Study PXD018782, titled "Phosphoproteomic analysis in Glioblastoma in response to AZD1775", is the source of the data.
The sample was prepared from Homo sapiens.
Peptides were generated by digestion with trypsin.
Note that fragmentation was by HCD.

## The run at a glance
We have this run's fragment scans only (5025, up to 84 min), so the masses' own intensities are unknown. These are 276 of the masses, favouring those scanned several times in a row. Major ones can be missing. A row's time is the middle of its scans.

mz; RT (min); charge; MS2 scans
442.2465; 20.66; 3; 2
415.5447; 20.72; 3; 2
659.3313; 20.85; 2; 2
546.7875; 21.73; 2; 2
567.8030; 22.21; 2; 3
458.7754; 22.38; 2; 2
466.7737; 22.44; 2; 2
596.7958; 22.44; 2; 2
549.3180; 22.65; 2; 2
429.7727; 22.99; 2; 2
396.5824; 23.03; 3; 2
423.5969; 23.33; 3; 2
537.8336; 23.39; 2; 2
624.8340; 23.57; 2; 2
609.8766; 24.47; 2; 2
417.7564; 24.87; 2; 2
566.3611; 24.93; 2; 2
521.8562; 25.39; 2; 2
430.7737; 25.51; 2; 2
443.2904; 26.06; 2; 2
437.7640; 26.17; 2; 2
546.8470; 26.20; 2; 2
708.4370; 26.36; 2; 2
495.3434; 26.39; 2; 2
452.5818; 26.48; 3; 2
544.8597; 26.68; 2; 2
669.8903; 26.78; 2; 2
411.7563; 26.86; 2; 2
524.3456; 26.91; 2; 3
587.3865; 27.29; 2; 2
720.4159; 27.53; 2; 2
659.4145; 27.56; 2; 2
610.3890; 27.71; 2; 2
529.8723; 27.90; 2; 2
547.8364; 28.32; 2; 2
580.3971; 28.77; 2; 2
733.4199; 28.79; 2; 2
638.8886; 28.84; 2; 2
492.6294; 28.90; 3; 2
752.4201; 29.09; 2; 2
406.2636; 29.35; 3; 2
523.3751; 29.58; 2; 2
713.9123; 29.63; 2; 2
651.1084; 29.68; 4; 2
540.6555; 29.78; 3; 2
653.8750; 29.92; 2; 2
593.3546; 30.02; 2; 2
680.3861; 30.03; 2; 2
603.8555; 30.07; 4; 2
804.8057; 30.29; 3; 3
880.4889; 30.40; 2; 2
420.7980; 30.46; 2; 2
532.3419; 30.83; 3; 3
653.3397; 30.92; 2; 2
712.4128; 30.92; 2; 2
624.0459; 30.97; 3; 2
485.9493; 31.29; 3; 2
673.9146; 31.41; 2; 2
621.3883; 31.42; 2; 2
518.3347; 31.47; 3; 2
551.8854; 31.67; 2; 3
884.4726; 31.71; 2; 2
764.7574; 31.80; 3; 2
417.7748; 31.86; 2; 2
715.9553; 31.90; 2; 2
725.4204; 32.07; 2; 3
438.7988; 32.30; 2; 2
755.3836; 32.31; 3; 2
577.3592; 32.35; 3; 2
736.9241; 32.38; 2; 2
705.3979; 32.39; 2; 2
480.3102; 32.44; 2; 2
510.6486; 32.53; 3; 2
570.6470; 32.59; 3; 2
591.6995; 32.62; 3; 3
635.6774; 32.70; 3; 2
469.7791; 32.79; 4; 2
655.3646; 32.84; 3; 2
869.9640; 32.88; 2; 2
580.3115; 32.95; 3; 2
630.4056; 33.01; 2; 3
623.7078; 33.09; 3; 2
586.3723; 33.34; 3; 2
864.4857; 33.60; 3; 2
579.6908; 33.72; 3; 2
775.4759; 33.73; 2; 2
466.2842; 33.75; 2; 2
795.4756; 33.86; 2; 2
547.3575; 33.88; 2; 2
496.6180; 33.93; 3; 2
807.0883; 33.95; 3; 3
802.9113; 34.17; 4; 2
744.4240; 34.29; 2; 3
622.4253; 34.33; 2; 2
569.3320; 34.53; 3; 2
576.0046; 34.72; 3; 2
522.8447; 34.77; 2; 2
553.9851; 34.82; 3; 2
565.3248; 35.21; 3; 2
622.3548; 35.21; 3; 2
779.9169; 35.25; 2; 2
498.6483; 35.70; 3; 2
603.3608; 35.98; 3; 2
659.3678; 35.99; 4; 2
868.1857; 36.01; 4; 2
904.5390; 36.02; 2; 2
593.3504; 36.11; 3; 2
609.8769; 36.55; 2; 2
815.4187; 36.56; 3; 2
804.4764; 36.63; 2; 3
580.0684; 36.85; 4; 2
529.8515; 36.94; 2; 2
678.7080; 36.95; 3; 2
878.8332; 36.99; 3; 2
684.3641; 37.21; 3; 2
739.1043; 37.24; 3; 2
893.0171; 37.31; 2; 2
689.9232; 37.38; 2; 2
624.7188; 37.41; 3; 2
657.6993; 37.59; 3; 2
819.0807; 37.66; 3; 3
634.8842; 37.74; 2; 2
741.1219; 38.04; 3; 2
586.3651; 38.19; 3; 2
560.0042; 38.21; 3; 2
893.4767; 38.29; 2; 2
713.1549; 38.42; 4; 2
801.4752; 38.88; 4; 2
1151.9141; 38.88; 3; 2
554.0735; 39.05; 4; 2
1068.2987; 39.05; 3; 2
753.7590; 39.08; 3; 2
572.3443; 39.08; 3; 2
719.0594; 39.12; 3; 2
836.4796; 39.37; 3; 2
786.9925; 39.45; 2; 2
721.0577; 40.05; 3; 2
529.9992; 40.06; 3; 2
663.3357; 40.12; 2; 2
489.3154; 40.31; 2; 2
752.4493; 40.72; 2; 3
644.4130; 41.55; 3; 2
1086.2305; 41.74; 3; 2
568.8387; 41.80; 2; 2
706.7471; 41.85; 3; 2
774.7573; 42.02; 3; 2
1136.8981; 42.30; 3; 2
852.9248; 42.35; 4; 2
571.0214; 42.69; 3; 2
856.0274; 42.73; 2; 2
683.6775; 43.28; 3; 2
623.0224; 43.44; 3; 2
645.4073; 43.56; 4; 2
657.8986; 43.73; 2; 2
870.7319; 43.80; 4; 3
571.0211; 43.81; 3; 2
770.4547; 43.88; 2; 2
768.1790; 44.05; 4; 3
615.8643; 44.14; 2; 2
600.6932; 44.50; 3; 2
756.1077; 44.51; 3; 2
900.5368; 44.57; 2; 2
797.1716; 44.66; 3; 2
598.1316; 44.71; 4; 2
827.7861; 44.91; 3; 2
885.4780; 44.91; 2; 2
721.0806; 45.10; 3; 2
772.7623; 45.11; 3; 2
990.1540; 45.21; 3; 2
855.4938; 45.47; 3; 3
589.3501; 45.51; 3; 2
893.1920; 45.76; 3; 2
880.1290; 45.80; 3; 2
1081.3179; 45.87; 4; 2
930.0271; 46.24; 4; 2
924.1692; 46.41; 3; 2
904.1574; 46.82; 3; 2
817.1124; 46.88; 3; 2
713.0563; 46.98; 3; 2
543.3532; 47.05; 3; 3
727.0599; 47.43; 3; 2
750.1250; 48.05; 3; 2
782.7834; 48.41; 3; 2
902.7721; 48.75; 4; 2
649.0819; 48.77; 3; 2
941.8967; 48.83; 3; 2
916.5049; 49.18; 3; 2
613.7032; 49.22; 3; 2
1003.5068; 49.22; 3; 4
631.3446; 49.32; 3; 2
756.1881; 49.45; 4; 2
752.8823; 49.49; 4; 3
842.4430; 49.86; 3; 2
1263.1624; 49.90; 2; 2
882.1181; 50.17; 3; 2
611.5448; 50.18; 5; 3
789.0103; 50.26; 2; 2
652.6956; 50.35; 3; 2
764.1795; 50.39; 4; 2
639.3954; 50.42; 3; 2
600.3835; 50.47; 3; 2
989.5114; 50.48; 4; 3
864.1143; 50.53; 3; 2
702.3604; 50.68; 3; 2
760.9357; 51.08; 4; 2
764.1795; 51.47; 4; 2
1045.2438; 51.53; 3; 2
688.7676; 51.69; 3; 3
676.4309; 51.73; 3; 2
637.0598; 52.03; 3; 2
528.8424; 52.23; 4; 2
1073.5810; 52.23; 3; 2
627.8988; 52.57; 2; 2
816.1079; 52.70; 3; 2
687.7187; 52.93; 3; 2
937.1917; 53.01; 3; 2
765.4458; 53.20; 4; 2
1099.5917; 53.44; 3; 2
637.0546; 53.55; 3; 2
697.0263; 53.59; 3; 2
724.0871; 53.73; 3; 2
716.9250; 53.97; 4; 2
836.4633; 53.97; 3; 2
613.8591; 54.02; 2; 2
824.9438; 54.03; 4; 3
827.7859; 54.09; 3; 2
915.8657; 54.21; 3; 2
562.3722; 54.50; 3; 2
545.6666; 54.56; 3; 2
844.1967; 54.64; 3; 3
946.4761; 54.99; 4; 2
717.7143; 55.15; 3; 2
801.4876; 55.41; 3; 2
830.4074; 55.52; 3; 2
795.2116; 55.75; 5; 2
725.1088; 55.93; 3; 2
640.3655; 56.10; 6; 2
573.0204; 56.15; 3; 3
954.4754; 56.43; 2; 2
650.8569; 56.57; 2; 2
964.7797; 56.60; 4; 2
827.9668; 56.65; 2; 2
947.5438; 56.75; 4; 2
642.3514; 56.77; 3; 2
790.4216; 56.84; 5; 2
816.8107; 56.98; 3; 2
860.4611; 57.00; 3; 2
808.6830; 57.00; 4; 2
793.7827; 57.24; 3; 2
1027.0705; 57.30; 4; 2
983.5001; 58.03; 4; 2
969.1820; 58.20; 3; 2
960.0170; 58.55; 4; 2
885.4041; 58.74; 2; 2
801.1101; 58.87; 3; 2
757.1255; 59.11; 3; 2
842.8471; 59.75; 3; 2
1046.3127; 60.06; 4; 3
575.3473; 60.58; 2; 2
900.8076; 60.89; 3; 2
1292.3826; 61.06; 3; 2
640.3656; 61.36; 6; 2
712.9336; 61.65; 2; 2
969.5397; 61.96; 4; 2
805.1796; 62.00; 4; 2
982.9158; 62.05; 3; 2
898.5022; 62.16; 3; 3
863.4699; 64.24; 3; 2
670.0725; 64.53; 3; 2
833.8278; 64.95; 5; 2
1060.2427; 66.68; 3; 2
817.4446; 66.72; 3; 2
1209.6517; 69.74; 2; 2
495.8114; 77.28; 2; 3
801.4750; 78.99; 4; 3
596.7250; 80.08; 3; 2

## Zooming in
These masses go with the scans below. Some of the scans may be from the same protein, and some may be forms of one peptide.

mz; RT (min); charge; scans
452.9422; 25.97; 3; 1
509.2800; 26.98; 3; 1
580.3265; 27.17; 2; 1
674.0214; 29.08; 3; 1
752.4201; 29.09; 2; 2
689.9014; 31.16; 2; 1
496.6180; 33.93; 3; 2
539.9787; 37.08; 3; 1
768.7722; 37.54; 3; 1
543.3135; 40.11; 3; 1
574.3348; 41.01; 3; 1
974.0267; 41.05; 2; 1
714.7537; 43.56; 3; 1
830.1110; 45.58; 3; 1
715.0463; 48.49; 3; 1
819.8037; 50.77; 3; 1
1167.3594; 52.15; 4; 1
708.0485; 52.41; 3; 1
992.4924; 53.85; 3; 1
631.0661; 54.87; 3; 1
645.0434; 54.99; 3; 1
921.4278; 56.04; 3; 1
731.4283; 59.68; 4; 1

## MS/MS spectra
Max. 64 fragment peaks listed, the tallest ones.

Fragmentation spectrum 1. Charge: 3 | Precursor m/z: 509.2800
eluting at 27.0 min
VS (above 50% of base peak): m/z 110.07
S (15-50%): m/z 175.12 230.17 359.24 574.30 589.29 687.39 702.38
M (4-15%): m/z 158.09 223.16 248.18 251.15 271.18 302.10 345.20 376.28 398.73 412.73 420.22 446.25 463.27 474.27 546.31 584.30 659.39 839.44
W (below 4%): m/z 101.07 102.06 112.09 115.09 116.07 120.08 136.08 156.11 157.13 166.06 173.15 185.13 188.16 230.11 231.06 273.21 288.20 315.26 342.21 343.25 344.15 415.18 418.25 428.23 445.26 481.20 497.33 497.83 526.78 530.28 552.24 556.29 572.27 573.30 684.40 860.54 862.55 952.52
Assignments:
175.12	y1
288.20	y2
359.24	y3
474.27	y4
589.29	y5
702.38	y6
839.44	y7
420.22	y7^2
952.52	y8
345.20	b1
446.25	b2
574.30	b3
687.39	b4
412.73	b5^2
526.78	b7^2
584.30	b8^2
158.09	y1-NH3
271.18	y2-NH3
342.21	y3-NH3
572.27	y5-NH3
428.23	b2-H2O
556.29	b3-H2O
418.25	a2
546.31	a3
659.39	a4
157.13	int(AL-CO)
185.13	int(AL)
223.16	int(IH-CO)
230.11	int(TQ)
231.06	int(DD)
251.15	int(IH)
302.10	int(DDA)
344.15	int(LDD)
415.18	int(LDDA)
481.20	int(HLDD)
101.07	imm. Q
110.07	imm. H
112.09	imm. R-NH3
230.17	cleaved tag
Match: [TMT6plex]-DTQIHLDDALR
Conf.: unlikely, 35%
Other candidates: [TMT6plex]-DTQLHLDDALR, unlikely, 30%; [TMT6plex]-DTQLHLDDAIR, unlikely, 30%
The sequence fits with Ile and with Leu.
From: Myosin-1 (MYH1, P12882) (or a close relative)

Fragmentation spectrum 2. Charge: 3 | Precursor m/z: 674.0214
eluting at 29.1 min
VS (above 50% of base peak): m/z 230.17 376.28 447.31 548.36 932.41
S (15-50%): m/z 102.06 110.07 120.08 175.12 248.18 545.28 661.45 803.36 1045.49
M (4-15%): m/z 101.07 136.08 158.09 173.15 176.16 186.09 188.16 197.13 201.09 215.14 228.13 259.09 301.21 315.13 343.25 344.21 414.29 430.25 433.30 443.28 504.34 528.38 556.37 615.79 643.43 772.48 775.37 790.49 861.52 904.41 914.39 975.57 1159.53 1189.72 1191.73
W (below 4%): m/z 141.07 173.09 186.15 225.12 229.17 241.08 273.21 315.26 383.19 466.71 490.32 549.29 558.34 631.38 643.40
Assignments:
376.28	y1
447.31	y2
548.36	y3
661.45	y4
790.49	y5
861.52	y6
975.57	y7
301.21	b1
430.25	b2
545.28	b3
803.36	b5
932.41	b6
1045.49	b7
1159.53	b8
643.43	y4-H2O
772.48	y5-H2O
914.39	b6-H2O
273.21	a1
775.37	a5
904.41	a6
158.09	int(NA-CO)
173.09	int(TA)
186.09	int(NA)
197.13	int(LT-H2O)
201.09	int(AE)
215.14	int(LT)
228.13	int(IN)
241.08	int(EE-H2O)
259.09	int(EE)
315.13	int(NAE)
102.06	imm. E
230.17	cleaved tag
Match: [TMT6plex]-AEDEEEINAELTAK[TMT6plex]
Conf.: confident, 99%
From: Myosin-1 (MYH1, P12882) (or a close relative)

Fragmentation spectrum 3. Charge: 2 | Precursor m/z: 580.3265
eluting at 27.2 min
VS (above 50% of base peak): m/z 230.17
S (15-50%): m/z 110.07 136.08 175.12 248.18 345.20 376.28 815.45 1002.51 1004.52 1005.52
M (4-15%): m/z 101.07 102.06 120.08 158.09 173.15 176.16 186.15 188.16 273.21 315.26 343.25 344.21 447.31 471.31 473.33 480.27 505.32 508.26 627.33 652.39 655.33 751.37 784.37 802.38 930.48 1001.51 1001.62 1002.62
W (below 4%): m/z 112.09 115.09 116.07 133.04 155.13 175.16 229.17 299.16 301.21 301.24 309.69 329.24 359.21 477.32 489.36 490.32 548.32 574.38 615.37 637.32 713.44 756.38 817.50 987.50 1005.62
Assignments: no ion series assigned
Match: none found

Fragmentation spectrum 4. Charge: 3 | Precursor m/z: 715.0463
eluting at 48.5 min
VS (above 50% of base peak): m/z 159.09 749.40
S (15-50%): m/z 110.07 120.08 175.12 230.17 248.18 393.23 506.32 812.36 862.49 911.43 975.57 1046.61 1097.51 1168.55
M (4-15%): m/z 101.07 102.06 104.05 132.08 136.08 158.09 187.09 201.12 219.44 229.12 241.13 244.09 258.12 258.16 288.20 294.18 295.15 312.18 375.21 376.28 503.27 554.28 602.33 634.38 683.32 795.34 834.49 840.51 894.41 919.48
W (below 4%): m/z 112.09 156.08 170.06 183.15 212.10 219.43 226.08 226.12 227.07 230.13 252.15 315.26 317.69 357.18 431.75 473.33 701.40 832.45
Assignments:
175.12	y1
312.18	y2
554.28	y4
683.32	y5
812.36	y6
911.43	y7
1097.51	y8
1168.55	y9
393.23	b1
506.32	b2
634.38	b3
749.40	b4
862.49	b5
975.57	b6
1046.61	b7
158.09	y1-NH3
295.15	y2-NH3
795.34	y6-NH3
894.41	y7-NH3
834.49	a5
201.12	int(DL-CO)
229.12	int(DL)
230.13	int(AW-CO)
244.09	int(QD)
258.12	int(AW)
357.18	int(LQD)
101.07	imm. Q
102.06	imm. E
110.07	imm. H
112.09	imm. R-NH3
136.08	imm. Y
159.09	imm. W
230.17	cleaved tag
Match: [TMT6plex]-YLQDLLAWVEENQHR
Conf.: confident, 99%
From: Plectin (PLEC, Q15149)

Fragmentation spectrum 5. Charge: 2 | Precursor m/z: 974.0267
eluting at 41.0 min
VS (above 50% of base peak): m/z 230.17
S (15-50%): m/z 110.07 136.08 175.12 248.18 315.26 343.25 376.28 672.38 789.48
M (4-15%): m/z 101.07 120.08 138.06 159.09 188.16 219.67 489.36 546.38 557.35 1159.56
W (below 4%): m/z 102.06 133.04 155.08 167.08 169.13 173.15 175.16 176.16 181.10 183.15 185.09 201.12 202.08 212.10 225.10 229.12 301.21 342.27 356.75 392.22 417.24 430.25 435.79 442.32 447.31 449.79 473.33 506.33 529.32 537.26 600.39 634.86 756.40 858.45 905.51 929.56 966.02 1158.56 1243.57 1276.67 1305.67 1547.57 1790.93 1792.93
Assignments:
376.28	y1
489.36	y2
546.38	y3
789.48	y5
343.25	b1
442.32	b2
557.35	b3
672.38	b4
858.45	b5
1158.56	b8
315.26	a1
159.09	imm. W
230.17	cleaved tag
Match: [TMT6plex]-IVDDWANDGWGLK[TMT6plex]
Conf.: confident, 99%
From: Calnexin (CANX, P27824)

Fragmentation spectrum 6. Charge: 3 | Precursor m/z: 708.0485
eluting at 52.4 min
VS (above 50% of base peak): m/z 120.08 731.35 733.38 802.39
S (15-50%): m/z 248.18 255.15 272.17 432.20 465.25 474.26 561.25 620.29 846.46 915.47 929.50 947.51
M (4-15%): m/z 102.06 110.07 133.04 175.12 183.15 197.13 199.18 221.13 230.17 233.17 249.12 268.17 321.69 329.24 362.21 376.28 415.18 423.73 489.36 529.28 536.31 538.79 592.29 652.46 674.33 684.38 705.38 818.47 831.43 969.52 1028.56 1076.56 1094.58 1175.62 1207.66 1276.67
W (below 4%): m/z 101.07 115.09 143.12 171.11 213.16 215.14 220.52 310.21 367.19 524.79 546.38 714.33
Assignments:
175.12	y1
272.17	y2
432.20	y3
561.25	y4
674.33	y5
731.35	y6
802.39	y7
915.47	y8
1028.56	y9
1175.62	y10
1276.67	y11
620.29	b3
733.38	b4
846.46	b5
947.51	b6
1094.58	b7
1207.66	b8
255.15	y2-NH3
415.18	y3-NH3
714.33	y6-NH3
929.50	b6-H2O
1076.56	b7-H2O
592.29	a3
705.38	a4
818.47	a5
143.12	int(GI-CO)
171.11	int(GI)
197.13	int(IT-H2O)
215.14	int(IT)
221.13	int(TF-CO)
249.12	int(TF)
362.21	int(ITF)
102.06	imm. E
120.08	imm. F
133.04	imm. C(cam)
230.17	cleaved tag
Match: [TMT6plex]-ETC[Carbamidomethyl]LITFLLAGIEC[Carbamidomethyl]PR
Conf.: confident, 99%
From: Staphylococcal nuclease domain-containing protein 1 (SND1, Q7KZF4)

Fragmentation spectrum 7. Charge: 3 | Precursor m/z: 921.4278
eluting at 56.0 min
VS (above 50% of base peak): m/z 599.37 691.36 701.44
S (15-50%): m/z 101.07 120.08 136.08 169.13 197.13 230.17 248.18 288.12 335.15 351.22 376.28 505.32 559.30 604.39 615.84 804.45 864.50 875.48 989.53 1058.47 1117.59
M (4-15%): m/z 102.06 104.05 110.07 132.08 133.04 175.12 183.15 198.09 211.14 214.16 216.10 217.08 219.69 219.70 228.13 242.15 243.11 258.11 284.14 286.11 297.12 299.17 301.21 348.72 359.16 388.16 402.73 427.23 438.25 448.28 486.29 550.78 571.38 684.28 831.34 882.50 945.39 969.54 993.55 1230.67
Assignments:
175.12	y1
335.15	y2
684.28	y5
831.34	y6
945.39	y7
1058.47	y8
301.21	b1
486.29	b3
599.37	b4
882.50	b6
969.54	b7
571.38	a4
299.17	int(QGL)
101.07	imm. Q
102.06	imm. E
104.05	imm. M
120.08	imm. F
133.04	imm. C(cam)
230.17	cleaved tag
Match: [TMT6plex]-AQGLPWSC[Carbamidomethyl]TMEDVLNFFSDC[Carbamidomethyl]R
Conf.: confident, 99%
From: G-rich sequence factor 1 (GRSF1, Q12849)

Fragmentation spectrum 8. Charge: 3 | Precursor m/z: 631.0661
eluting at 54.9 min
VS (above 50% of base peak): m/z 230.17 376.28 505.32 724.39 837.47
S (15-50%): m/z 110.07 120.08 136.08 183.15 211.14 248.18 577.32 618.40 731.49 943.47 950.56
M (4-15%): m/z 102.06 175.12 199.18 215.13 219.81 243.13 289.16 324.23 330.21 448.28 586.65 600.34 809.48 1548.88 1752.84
Assignments:
376.28	y1
505.32	y2
618.40	y3
731.49	y4
448.28	b2
577.32	b3
724.39	b4
837.47	b5
950.56	b6
809.48	a5
183.15	int(LP-CO)
211.14	int(LP)
243.13	int(IE)
324.23	int(LLP)
102.06	imm. E
120.08	imm. F
230.17	cleaved tag
Match: [TMT6plex]-FAEFLLPLLIEK[TMT6plex]
Conf.: confident, 99%
From: MMS19 nucleotide excision repair protein homolog (MMS19, Q96T76)

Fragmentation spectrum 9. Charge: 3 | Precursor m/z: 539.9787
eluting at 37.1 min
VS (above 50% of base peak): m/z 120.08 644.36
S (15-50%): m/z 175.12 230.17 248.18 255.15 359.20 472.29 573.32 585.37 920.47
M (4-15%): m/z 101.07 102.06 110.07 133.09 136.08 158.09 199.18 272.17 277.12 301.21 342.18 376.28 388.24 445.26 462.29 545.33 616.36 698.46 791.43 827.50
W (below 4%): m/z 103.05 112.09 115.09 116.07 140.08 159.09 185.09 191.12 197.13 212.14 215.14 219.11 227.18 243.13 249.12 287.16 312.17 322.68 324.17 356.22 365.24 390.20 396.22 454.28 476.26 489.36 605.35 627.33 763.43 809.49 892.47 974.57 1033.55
Assignments:
175.12	y1
272.17	y2
359.20	y3
472.29	y4
585.37	y5
698.46	y6
827.50	y7
974.57	y8
301.21	b1
388.24	b2
445.26	b3
573.32	b4
644.36	b5
791.43	b6
920.47	b7
1033.55	b8
158.09	y1-NH3
255.15	y2-NH3
342.18	y3-NH3
454.28	y4-H2O
809.49	y7-H2O
627.33	b5-NH3
545.33	a4
616.36	a5
763.43	a6
892.47	a7
185.09	int(SP)
191.12	int(AF-CO)
199.18	int(LI-CO)
215.14	int(EL-CO)
219.11	int(AF)
227.18	int(LI)
243.13	int(EL)
249.12	int(FE-CO)
277.12	int(FE)
356.22	int(ELI)
390.20	int(FEL)
101.07	imm. Q
102.06	imm. E
112.09	imm. R-NH3
120.08	imm. F
230.17	cleaved tag
Match: [TMT6plex]-ASGQAFELILSPR
Conf.: confident, 99%
From: Stathmin (STMN1, P16949)

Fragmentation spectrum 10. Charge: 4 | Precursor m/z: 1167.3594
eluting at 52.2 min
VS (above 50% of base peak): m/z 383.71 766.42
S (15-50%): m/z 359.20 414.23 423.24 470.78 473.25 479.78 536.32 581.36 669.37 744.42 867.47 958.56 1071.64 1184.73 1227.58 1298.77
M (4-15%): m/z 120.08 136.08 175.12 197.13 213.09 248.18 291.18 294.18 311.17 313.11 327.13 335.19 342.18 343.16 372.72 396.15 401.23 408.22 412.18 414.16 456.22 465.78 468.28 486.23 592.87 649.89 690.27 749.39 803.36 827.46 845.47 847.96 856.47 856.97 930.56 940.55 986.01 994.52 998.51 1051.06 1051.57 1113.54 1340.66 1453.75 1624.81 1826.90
Assignments:
175.12	y1
359.20	y3
473.25	y4
669.37	y6
335.19	y6^2
766.42	y7
383.71	y7^2
867.47	y8
998.51	y9
1113.54	y10
1227.58	y11
1340.66	y12
1453.75	y13
1624.81	y15
468.28	b2
581.36	b3
291.18	b3^2
744.42	b4
372.72	b4^2
845.47	b5
423.24	b5^2
958.56	b6
479.78	b6^2
1071.64	b7
536.32	b7^2
1184.73	b8
592.87	b8^2
1298.77	b9
649.89	b9^2
856.47	b13^2
994.52	b15^2
1051.06	b16^2
342.18	y3-NH3
456.22	y4-NH3
749.39	y7-NH3
827.46	b5-H2O
414.23	b5-H2O^2
940.55	b6-H2O
470.78	b6-H2O^2
986.01	b15-NH3^2
930.56	a6
197.13	int(PV)
213.09	int(PD)
294.18	int(PPV)
311.17	int(PVN)
327.13	int(NPD)
343.16	int(VDQ)
408.22	int(PPVN)
414.16	int(PDNS)
690.27	int(PDNSFE)
120.08	imm. F
136.08	imm. Y
856.97	b13^2 13C
1051.57	b16^2 13C
Match: [TMT6plex]-THLYTLILNPDNSFEILVDQSVVNSGNLLNDMTPPVNPSR
Conf.: confident, 99%
From: Calnexin (CANX, P27824)

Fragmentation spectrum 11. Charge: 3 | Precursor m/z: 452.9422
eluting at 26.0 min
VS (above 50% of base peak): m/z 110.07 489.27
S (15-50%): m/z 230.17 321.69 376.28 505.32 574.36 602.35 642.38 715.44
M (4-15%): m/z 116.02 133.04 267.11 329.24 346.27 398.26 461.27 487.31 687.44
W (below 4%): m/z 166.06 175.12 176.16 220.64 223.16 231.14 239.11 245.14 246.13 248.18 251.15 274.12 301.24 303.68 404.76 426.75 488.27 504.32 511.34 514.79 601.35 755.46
Assignments: no ion series assigned
Match: no confident match

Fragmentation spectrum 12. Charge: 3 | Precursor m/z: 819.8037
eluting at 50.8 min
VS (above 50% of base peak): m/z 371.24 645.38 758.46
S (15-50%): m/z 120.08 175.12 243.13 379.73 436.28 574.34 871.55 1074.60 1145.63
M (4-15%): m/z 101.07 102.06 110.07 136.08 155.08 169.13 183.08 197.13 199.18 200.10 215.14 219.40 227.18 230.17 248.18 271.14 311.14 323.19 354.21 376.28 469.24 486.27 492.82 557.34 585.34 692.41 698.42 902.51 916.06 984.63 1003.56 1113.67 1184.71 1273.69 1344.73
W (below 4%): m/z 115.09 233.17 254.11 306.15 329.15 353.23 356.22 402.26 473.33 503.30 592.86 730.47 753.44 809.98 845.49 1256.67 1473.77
Assignments:
175.12	y1
371.24	y3
486.27	y4
585.34	y5
698.42	y6
845.49	y7
902.51	y8
1003.56	y9
1074.60	y10
1145.63	y11
1273.69	y12
1344.73	y13
1473.77	y14
402.26	b2
503.30	b3
574.34	b4
645.38	b5
758.46	b6
871.55	b7
984.63	b8
1113.67	b9
1184.71	b10
353.23	y3-H2O
354.21	y3-NH3
469.24	y4-NH3
1256.67	y12-NH3
730.47	a6
169.13	int(PV-CO)
197.13	int(PV)
199.18	int(LL-CO)
200.10	int(AQ)
215.14	int(LE-CO)
227.18	int(LL)
243.13	int(LE)
271.14	int(AQA)
306.15	int(TGF)
311.14	int(EAQ-H2O)
329.15	int(EAQ)
356.22	int(LLE)
101.07	imm. Q
102.06	imm. E
120.08	imm. F
230.17	cleaved tag
Match: [TMT6plex]-ATTAALLLEAQAATGFLVDPVR
Conf.: confident, 99%
From: Plectin (PLEC, Q15149)

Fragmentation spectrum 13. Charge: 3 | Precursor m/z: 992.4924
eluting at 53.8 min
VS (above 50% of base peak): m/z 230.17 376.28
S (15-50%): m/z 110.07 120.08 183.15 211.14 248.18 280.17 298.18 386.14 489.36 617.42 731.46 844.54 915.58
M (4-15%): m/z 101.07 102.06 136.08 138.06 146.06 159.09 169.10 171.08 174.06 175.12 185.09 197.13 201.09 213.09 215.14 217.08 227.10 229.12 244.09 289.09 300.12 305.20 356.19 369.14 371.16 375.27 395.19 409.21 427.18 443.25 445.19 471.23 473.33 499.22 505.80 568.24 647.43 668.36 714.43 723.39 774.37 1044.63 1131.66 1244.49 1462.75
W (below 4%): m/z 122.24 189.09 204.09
Assignments:
376.28	y1
489.36	y2
617.42	y3
731.46	y4
844.54	y5
915.58	y6
1044.63	y7
1131.66	y8
1462.75	y11
174.06	b1
289.09	b2
386.14	b3
499.22	b4
714.43	y4-NH3
568.24	b5-H2O
146.06	a1
471.23	a4
171.08	int(TS-H2O)
183.15	int(PL-CO)
185.09	int(DP-CO)
189.09	int(TS)
197.13	int(LT-H2O)
201.09	int(EA)
211.14	int(PL)
213.09	int(DP)
215.14	int(LT)
217.08	int(SE)
229.12	int(DL)
244.09	int(QD)
280.17	int(PLS-H2O)
298.18	int(PLS)
356.19	int(LNQ)
443.25	int(LSEL)
445.19	int(DDLT)
668.36	int(PLSELQ)
101.07	imm. Q
102.06	imm. E
230.17	cleaved tag
Match: [Acetyl]-MDPLSELQDDLTLDDTSEALNQLK[TMT6plex]
Conf.: confident, 99%
From: Rho GTPase-activating protein 1 (ARHGAP1, Q07960)

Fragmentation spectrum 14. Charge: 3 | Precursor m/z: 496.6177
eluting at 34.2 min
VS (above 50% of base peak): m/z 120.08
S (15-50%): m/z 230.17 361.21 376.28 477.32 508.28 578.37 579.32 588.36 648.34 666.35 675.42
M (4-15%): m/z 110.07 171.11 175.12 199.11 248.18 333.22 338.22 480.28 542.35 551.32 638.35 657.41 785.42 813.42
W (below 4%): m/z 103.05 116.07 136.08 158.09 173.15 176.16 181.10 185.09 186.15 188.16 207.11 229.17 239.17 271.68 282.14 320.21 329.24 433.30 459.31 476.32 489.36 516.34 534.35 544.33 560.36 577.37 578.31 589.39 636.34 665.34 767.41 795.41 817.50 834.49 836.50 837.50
Assignments:
376.28	y1
361.21	b1
508.28	b2
579.32	b3
666.35	b4
648.34	b4-H2O
333.22	a1
480.28	a2
551.32	a3
638.35	a4
120.08	imm. F
230.17	cleaved tag
Match: [TMT6plex]-MFASWLFK[TMT6plex]
Conf.: likely, 75%
From: Ral GTPase-activating protein subunit alpha-2 (RALGAPA2, Q2PPJ7), if the peptide is right

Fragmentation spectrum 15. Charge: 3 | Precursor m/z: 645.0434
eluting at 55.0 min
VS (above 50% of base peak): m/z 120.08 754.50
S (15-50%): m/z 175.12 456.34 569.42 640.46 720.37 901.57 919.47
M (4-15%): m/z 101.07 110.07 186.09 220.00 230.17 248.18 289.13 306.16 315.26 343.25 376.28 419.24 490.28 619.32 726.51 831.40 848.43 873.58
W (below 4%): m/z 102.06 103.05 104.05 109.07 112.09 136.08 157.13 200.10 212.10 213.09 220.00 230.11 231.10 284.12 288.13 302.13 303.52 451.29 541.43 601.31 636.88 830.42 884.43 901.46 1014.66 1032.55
Assignments:
175.12	y1
306.16	y2
419.24	y3
490.28	y4
619.32	y5
720.37	y6
848.43	y7
919.47	y8
1032.55	y9
343.25	b1
456.34	b2
569.42	b3
640.46	b4
754.50	b5
901.57	b6
1014.66	b7
289.13	y2-NH3
601.31	y5-H2O
830.42	y7-H2O
831.40	y7-NH3
901.46	y8-H2O
315.26	a1
541.43	a3
726.51	a5
873.58	a6
186.09	int(AN)
200.10	int(AQ)
212.10	int(QT-H2O)
213.09	int(TE-H2O)
230.11	int(QT)
231.10	int(TE)
284.12	int(TEA-H2O)
302.13	int(TEA)
101.07	imm. Q
102.06	imm. E
104.05	imm. M
112.09	imm. R-NH3
120.08	imm. F
230.17	cleaved tag
Match: [TMT6plex]-ILLANFLAQTEALMR
Conf.: confident, 99%
From: Glucose-6-phosphate isomerase (GPI, P06744)

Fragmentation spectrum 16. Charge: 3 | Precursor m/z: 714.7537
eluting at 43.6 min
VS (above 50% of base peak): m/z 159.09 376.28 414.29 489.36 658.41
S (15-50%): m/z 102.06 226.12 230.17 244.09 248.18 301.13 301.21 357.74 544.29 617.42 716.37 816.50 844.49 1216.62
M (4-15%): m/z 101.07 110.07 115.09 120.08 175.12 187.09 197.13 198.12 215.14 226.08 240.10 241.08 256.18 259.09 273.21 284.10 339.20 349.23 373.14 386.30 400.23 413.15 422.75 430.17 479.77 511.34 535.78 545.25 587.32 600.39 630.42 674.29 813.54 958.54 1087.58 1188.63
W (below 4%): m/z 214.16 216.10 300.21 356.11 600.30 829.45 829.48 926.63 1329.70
Assignments:
376.28	y1
489.36	y2
617.42	y3
357.74	y4^2
813.54	y5
926.63	y6
301.21	b1
414.29	b2
511.34	b3
658.41	b4
844.49	b5
958.54	b6
1087.58	b7
1216.62	b8
1329.70	b9
600.39	y3-NH3
349.23	y4-NH3^2
273.21	a1
386.30	a2
630.42	a4
816.50	a5
1188.63	a8
197.13	int(VP)
198.12	int(PQ-CO)
216.10	int(NE-CO)
226.08	int(NE-H2O)
226.12	int(PQ)
241.08	int(EE-H2O)
244.09	int(NE)
259.09	int(EE)
301.13	int(WN)
339.20	int(PQI)
373.14	int(NEE)
430.17	int(WNE)
544.29	int(LPFW)
545.25	int(PFWN)
674.29	int(PFWNE)
101.07	imm. Q
102.06	imm. E
120.08	imm. F
159.09	imm. W
230.17	cleaved tag
Match: [TMT6plex]-ALPFWNEEIVPQIK[TMT6plex]
Conf.: confident, 99%
From: Phosphoglycerate mutase 1 (PGAM1, P18669) (or a close relative)

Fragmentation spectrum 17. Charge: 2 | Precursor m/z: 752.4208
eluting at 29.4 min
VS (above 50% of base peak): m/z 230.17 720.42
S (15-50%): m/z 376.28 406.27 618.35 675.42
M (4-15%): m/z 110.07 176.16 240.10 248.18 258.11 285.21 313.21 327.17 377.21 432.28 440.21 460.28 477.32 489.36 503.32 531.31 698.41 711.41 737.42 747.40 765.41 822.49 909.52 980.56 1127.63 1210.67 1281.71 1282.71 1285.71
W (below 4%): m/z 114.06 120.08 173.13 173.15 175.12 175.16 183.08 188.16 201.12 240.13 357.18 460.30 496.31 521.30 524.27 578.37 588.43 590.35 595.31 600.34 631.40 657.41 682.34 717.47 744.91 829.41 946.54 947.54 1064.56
Assignments:
376.28	y1
489.36	y2
909.52	y5
980.56	y6
524.27	b2
595.31	b3
460.28	b2-CH4SO
531.31	b3-CH4SO
1064.56	b7-CH4SO
720.42	prec-CH4SO^2
120.08	imm. F
230.17	cleaved tag
Match: [TMT6plex]-FM[Oxidation]AYEQIK[TMT6plex]
Conf.: possible, 45%
Other candidates: [TMT6plex]-M[Oxidation]FASWLFK[TMT6plex], unlikely, 15%
More than one peptide fits the precursor and some of the fragments.

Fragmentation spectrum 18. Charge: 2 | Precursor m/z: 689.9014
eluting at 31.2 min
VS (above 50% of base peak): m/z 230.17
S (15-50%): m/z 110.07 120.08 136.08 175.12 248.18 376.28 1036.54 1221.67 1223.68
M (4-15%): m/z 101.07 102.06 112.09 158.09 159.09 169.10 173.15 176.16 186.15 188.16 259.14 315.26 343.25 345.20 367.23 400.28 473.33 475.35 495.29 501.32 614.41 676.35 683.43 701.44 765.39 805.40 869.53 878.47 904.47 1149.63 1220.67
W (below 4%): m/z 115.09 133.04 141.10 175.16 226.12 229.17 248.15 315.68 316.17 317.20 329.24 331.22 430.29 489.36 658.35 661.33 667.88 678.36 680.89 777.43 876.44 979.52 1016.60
Assignments:
175.12	y1
678.36	y6
765.39	y7
878.47	y8
979.52	y9
1036.54	y10
343.25	b1
400.28	b2
501.32	b3
614.41	b4
701.44	b5
869.53	b7
1016.60	b8
158.09	y1-NH3
259.14	y2-NH3
661.33	y6-NH3
683.43	b5-H2O
315.26	a1
473.33	a3
680.89	prec-H2O^2
316.17	int(PAF)
112.09	imm. R-NH3
120.08	imm. F
230.17	cleaved tag
Match: [TMT6plex]-LGTLSPAFSTR
Conf.: confident, 99%
From: Staphylococcal nuclease domain-containing protein 1 (SND1, Q7KZF4)

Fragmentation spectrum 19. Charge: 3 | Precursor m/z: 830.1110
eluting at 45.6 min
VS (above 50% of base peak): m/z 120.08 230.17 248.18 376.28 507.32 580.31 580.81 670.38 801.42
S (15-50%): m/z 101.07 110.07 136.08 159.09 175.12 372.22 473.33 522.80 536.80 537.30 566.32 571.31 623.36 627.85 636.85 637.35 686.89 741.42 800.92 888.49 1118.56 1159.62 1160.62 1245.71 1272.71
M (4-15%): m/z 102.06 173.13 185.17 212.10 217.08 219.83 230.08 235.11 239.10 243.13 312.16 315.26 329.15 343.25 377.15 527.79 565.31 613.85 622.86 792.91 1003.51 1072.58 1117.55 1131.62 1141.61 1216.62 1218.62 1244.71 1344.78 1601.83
Assignments:
376.28	y1
507.32	y2
670.38	y3
741.42	y4
888.49	y5
1003.51	y6
1117.55	y7
1216.62	y8
372.22	b4^2
1072.58	b7
536.80	b7^2
1159.62	b8
580.31	b8^2
1272.71	b9
636.85	b9^2
800.92	b12^2
527.79	b7-H2O^2
1141.61	b8-H2O
571.31	b8-H2O^2
627.85	b9-H2O^2
1131.62	a8
1244.71	a9
217.08	int(SE)
230.08	int(ND)
235.11	int(AY)
243.13	int(LE)
329.15	int(VND)
377.15	int(NDF)
102.06	imm. E
120.08	imm. F
136.08	imm. Y
230.17	cleaved tag
537.30	b7^2 13C
580.81	b8^2 13C
801.42	b12^2 13C
1160.62	b8 13C
1245.71	a9 13C
Match: [TMT6plex]-RLEDLSESIVNDFAYMK[TMT6plex]
Conf.: confident, 98%
From: Transmembrane emp24 domain-containing protein 10 (TMED10, P49755)

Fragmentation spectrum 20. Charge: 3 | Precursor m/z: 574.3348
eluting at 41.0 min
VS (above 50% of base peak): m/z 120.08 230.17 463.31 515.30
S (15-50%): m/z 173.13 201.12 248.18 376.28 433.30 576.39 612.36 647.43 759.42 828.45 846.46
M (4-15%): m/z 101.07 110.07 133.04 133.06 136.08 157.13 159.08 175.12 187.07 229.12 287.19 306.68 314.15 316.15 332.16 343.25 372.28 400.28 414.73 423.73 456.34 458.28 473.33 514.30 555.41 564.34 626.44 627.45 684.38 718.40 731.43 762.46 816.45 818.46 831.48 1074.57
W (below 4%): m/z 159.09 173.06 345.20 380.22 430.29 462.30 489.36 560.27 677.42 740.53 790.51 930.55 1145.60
Assignments:
376.28	y1
463.31	y2
576.39	y3
647.43	y4
762.46	y5
287.19	b1
400.28	b2
515.30	b3
612.36	b4
759.42	b5
846.46	b6
1074.57	b8
1145.60	b9
828.45	b6-H2O
372.28	a2
731.43	a5
818.46	a6
159.08	int(DA-CO)
173.13	int(SL-CO)
187.07	int(DA)
201.12	int(SL)
229.12	int(ID)
314.15	int(PFS-H2O)
316.15	int(SLD)
332.16	int(PFS)
560.27	int(PFSLD)
120.08	imm. F
230.17	cleaved tag
Match: [TMT6plex]-GIDPFSLDALSK[TMT6plex]
Conf.: confident, 99%
From: T-complex protein 1 subunit zeta (CCT6A, P40227)

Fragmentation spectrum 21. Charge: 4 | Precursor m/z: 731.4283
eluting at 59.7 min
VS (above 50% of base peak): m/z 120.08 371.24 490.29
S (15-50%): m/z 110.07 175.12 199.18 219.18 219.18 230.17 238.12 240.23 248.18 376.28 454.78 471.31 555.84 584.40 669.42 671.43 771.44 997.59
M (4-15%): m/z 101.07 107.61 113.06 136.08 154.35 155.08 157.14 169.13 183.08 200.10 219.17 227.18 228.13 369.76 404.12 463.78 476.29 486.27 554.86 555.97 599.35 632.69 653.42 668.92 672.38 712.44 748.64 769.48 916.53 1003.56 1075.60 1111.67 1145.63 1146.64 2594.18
Assignments:
175.12	y1
371.24	y3
486.27	y4
599.35	y5
712.44	y6
916.53	y8
1003.56	y9
1145.63	y11
471.31	b2
584.40	b3
671.43	b4
997.59	b8
653.42	b4-H2O
101.07	imm. Q
120.08	imm. F
230.17	cleaved tag
1146.64	y11 13C
Match: [TMT6plex]-QLLSPGTALILLEAQAASGFLLDPVR
Conf.: probable, 90%
From: Plectin (PLEC, Q15149)

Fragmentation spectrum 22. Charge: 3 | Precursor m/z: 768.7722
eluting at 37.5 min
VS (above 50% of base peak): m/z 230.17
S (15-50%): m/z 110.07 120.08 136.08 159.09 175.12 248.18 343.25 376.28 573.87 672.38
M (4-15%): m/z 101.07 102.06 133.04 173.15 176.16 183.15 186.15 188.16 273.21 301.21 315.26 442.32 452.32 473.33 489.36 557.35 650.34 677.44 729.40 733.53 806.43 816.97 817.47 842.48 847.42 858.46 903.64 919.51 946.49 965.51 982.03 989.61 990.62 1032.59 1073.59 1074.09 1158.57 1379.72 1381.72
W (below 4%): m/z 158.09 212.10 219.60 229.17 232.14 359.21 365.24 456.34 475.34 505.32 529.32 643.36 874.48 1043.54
Relative to scan 5, this peptide measures about 357.26 Da heavier. Recurring here: scan 5's b1, b2, b3, b4, b5, b8 and y1. Shifted by that mass: scan 5's y3 to 903.64 (y4 here).
Assignments:
376.28	y1
733.53	y2
903.64	y4
452.32	y4^2
573.87	y6^2
816.97	y10^2
874.48	y11^2
343.25	b1
442.32	b2
557.35	b3
672.38	b4
858.46	b5
1043.54	b7
1158.57	b8
315.26	a1
159.09	imm. W
230.17	cleaved tag
817.47	y10^2 13C
Match: [TMT6plex]-IVDDWANDGWGLK[TMT6plex]K[TMT6plex]
Conf.: confident, 99%
From: Calnexin (CANX, P27824)

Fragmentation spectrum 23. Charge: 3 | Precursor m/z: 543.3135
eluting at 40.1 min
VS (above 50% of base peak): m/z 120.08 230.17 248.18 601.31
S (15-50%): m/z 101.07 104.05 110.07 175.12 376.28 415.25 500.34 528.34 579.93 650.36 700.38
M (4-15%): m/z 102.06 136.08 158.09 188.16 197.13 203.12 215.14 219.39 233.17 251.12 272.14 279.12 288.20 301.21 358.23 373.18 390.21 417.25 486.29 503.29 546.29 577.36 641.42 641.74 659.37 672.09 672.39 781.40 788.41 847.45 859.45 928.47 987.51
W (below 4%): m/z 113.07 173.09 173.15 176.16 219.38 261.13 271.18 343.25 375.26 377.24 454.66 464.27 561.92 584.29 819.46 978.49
Assignments:
175.12	y1
288.20	y2
417.25	y3
546.29	y4
659.37	y5
788.41	y6
859.45	y7
987.51	y8
301.21	b1
415.25	b2
528.34	b3
641.42	b4
158.09	y1-NH3
271.18	y2-NH3
500.34	a3
101.07	imm. Q
102.06	imm. E
230.17	cleaved tag
Match: [TMT6plex]-ANLLQAEIEELR
Conf.: confident, 99%
From: Myosin-1 (MYH1, P12882) (or a close relative)

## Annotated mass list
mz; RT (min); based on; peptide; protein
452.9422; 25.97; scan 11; unlabelled; -
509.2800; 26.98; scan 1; [TMT6plex]-DTQIHLDDALR (I or L uncertain); MYH1 (or a close relative)
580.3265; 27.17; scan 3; unlabelled; -
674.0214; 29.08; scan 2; [TMT6plex]-AEDEEEINAELTAK[TMT6plex]; MYH1 (or a close relative)
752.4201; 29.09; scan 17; [TMT6plex]-FM[Oxidation]AYEQIK[TMT6plex] (only a guess); -
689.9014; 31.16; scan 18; [TMT6plex]-LGTLSPAFSTR; SND1
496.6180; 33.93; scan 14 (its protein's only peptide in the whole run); [TMT6plex]-MFASWLFK[TMT6plex] (uncertain); RALGAPA2, if the peptide is right (rests on one peptide)
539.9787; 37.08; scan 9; [TMT6plex]-ASGQAFELILSPR; STMN1
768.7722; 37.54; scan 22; [TMT6plex]-IVDDWANDGWGLK[TMT6plex]K[TMT6plex]; CANX
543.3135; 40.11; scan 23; [TMT6plex]-ANLLQAEIEELR; MYH1 (or a close relative)
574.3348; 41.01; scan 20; [TMT6plex]-GIDPFSLDALSK[TMT6plex]; CCT6A
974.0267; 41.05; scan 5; [TMT6plex]-IVDDWANDGWGLK[TMT6plex]; CANX
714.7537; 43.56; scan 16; [TMT6plex]-ALPFWNEEIVPQIK[TMT6plex]; PGAM1 (or a close relative)
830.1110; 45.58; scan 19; [TMT6plex]-RLEDLSESIVNDFAYMK[TMT6plex]; TMED10
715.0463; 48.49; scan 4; [TMT6plex]-YLQDLLAWVEENQHR; PLEC
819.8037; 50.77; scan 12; [TMT6plex]-ATTAALLLEAQAATGFLVDPVR; PLEC
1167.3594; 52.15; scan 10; [TMT6plex]-THLYTLILNPDNSFEILVDQSVVNSGNLLNDMTPPVNPSR; CANX
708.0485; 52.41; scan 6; [TMT6plex]-ETC[Carbamidomethyl]LITFLLAGIEC[Carbamidomethyl]PR; SND1
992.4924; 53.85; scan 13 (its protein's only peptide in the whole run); [Acetyl]-MDPLSELQDDLTLDDTSEALNQLK[TMT6plex]; ARHGAP1 (rests on one peptide)
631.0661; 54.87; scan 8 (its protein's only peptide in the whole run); [TMT6plex]-FAEFLLPLLIEK[TMT6plex]; MMS19 (rests on one peptide)
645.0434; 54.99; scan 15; [TMT6plex]-ILLANFLAQTEALMR; GPI
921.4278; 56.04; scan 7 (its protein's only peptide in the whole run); [TMT6plex]-AQGLPWSC[Carbamidomethyl]TMEDVLNFFSDC[Carbamidomethyl]R; GRSF1 (rests on one peptide)
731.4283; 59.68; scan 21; [TMT6plex]-QLLSPGTALILLEAQAASGFLLDPVR; PLEC

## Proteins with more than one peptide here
- Scans 1, 2 and 23: 3 peptides of Myosin-1 (MYH1, P12882). These scans cover residues 930-943, 1656-1666 and 1682-1693 of its 1939 residues. Each could also come from a close relative.
- Scans 4, 12 and 21: 3 peptides of Plectin (PLEC, Q15149). These scans cover residues 661-675, 2856-2881 and 3519-3540 of its 4684 residues.
- Scans 5, 10 and 22: 3 peptides of Calnexin (CANX, P27824). These scans cover residues 235-274 and 446-459 of its 592 residues.
- Scans 6 and 18: 2 peptides of Staphylococcal nuclease domain-containing protein 1 (SND1, Q7KZF4). These scans cover residues 547-562 and 777-787 of its 910 residues.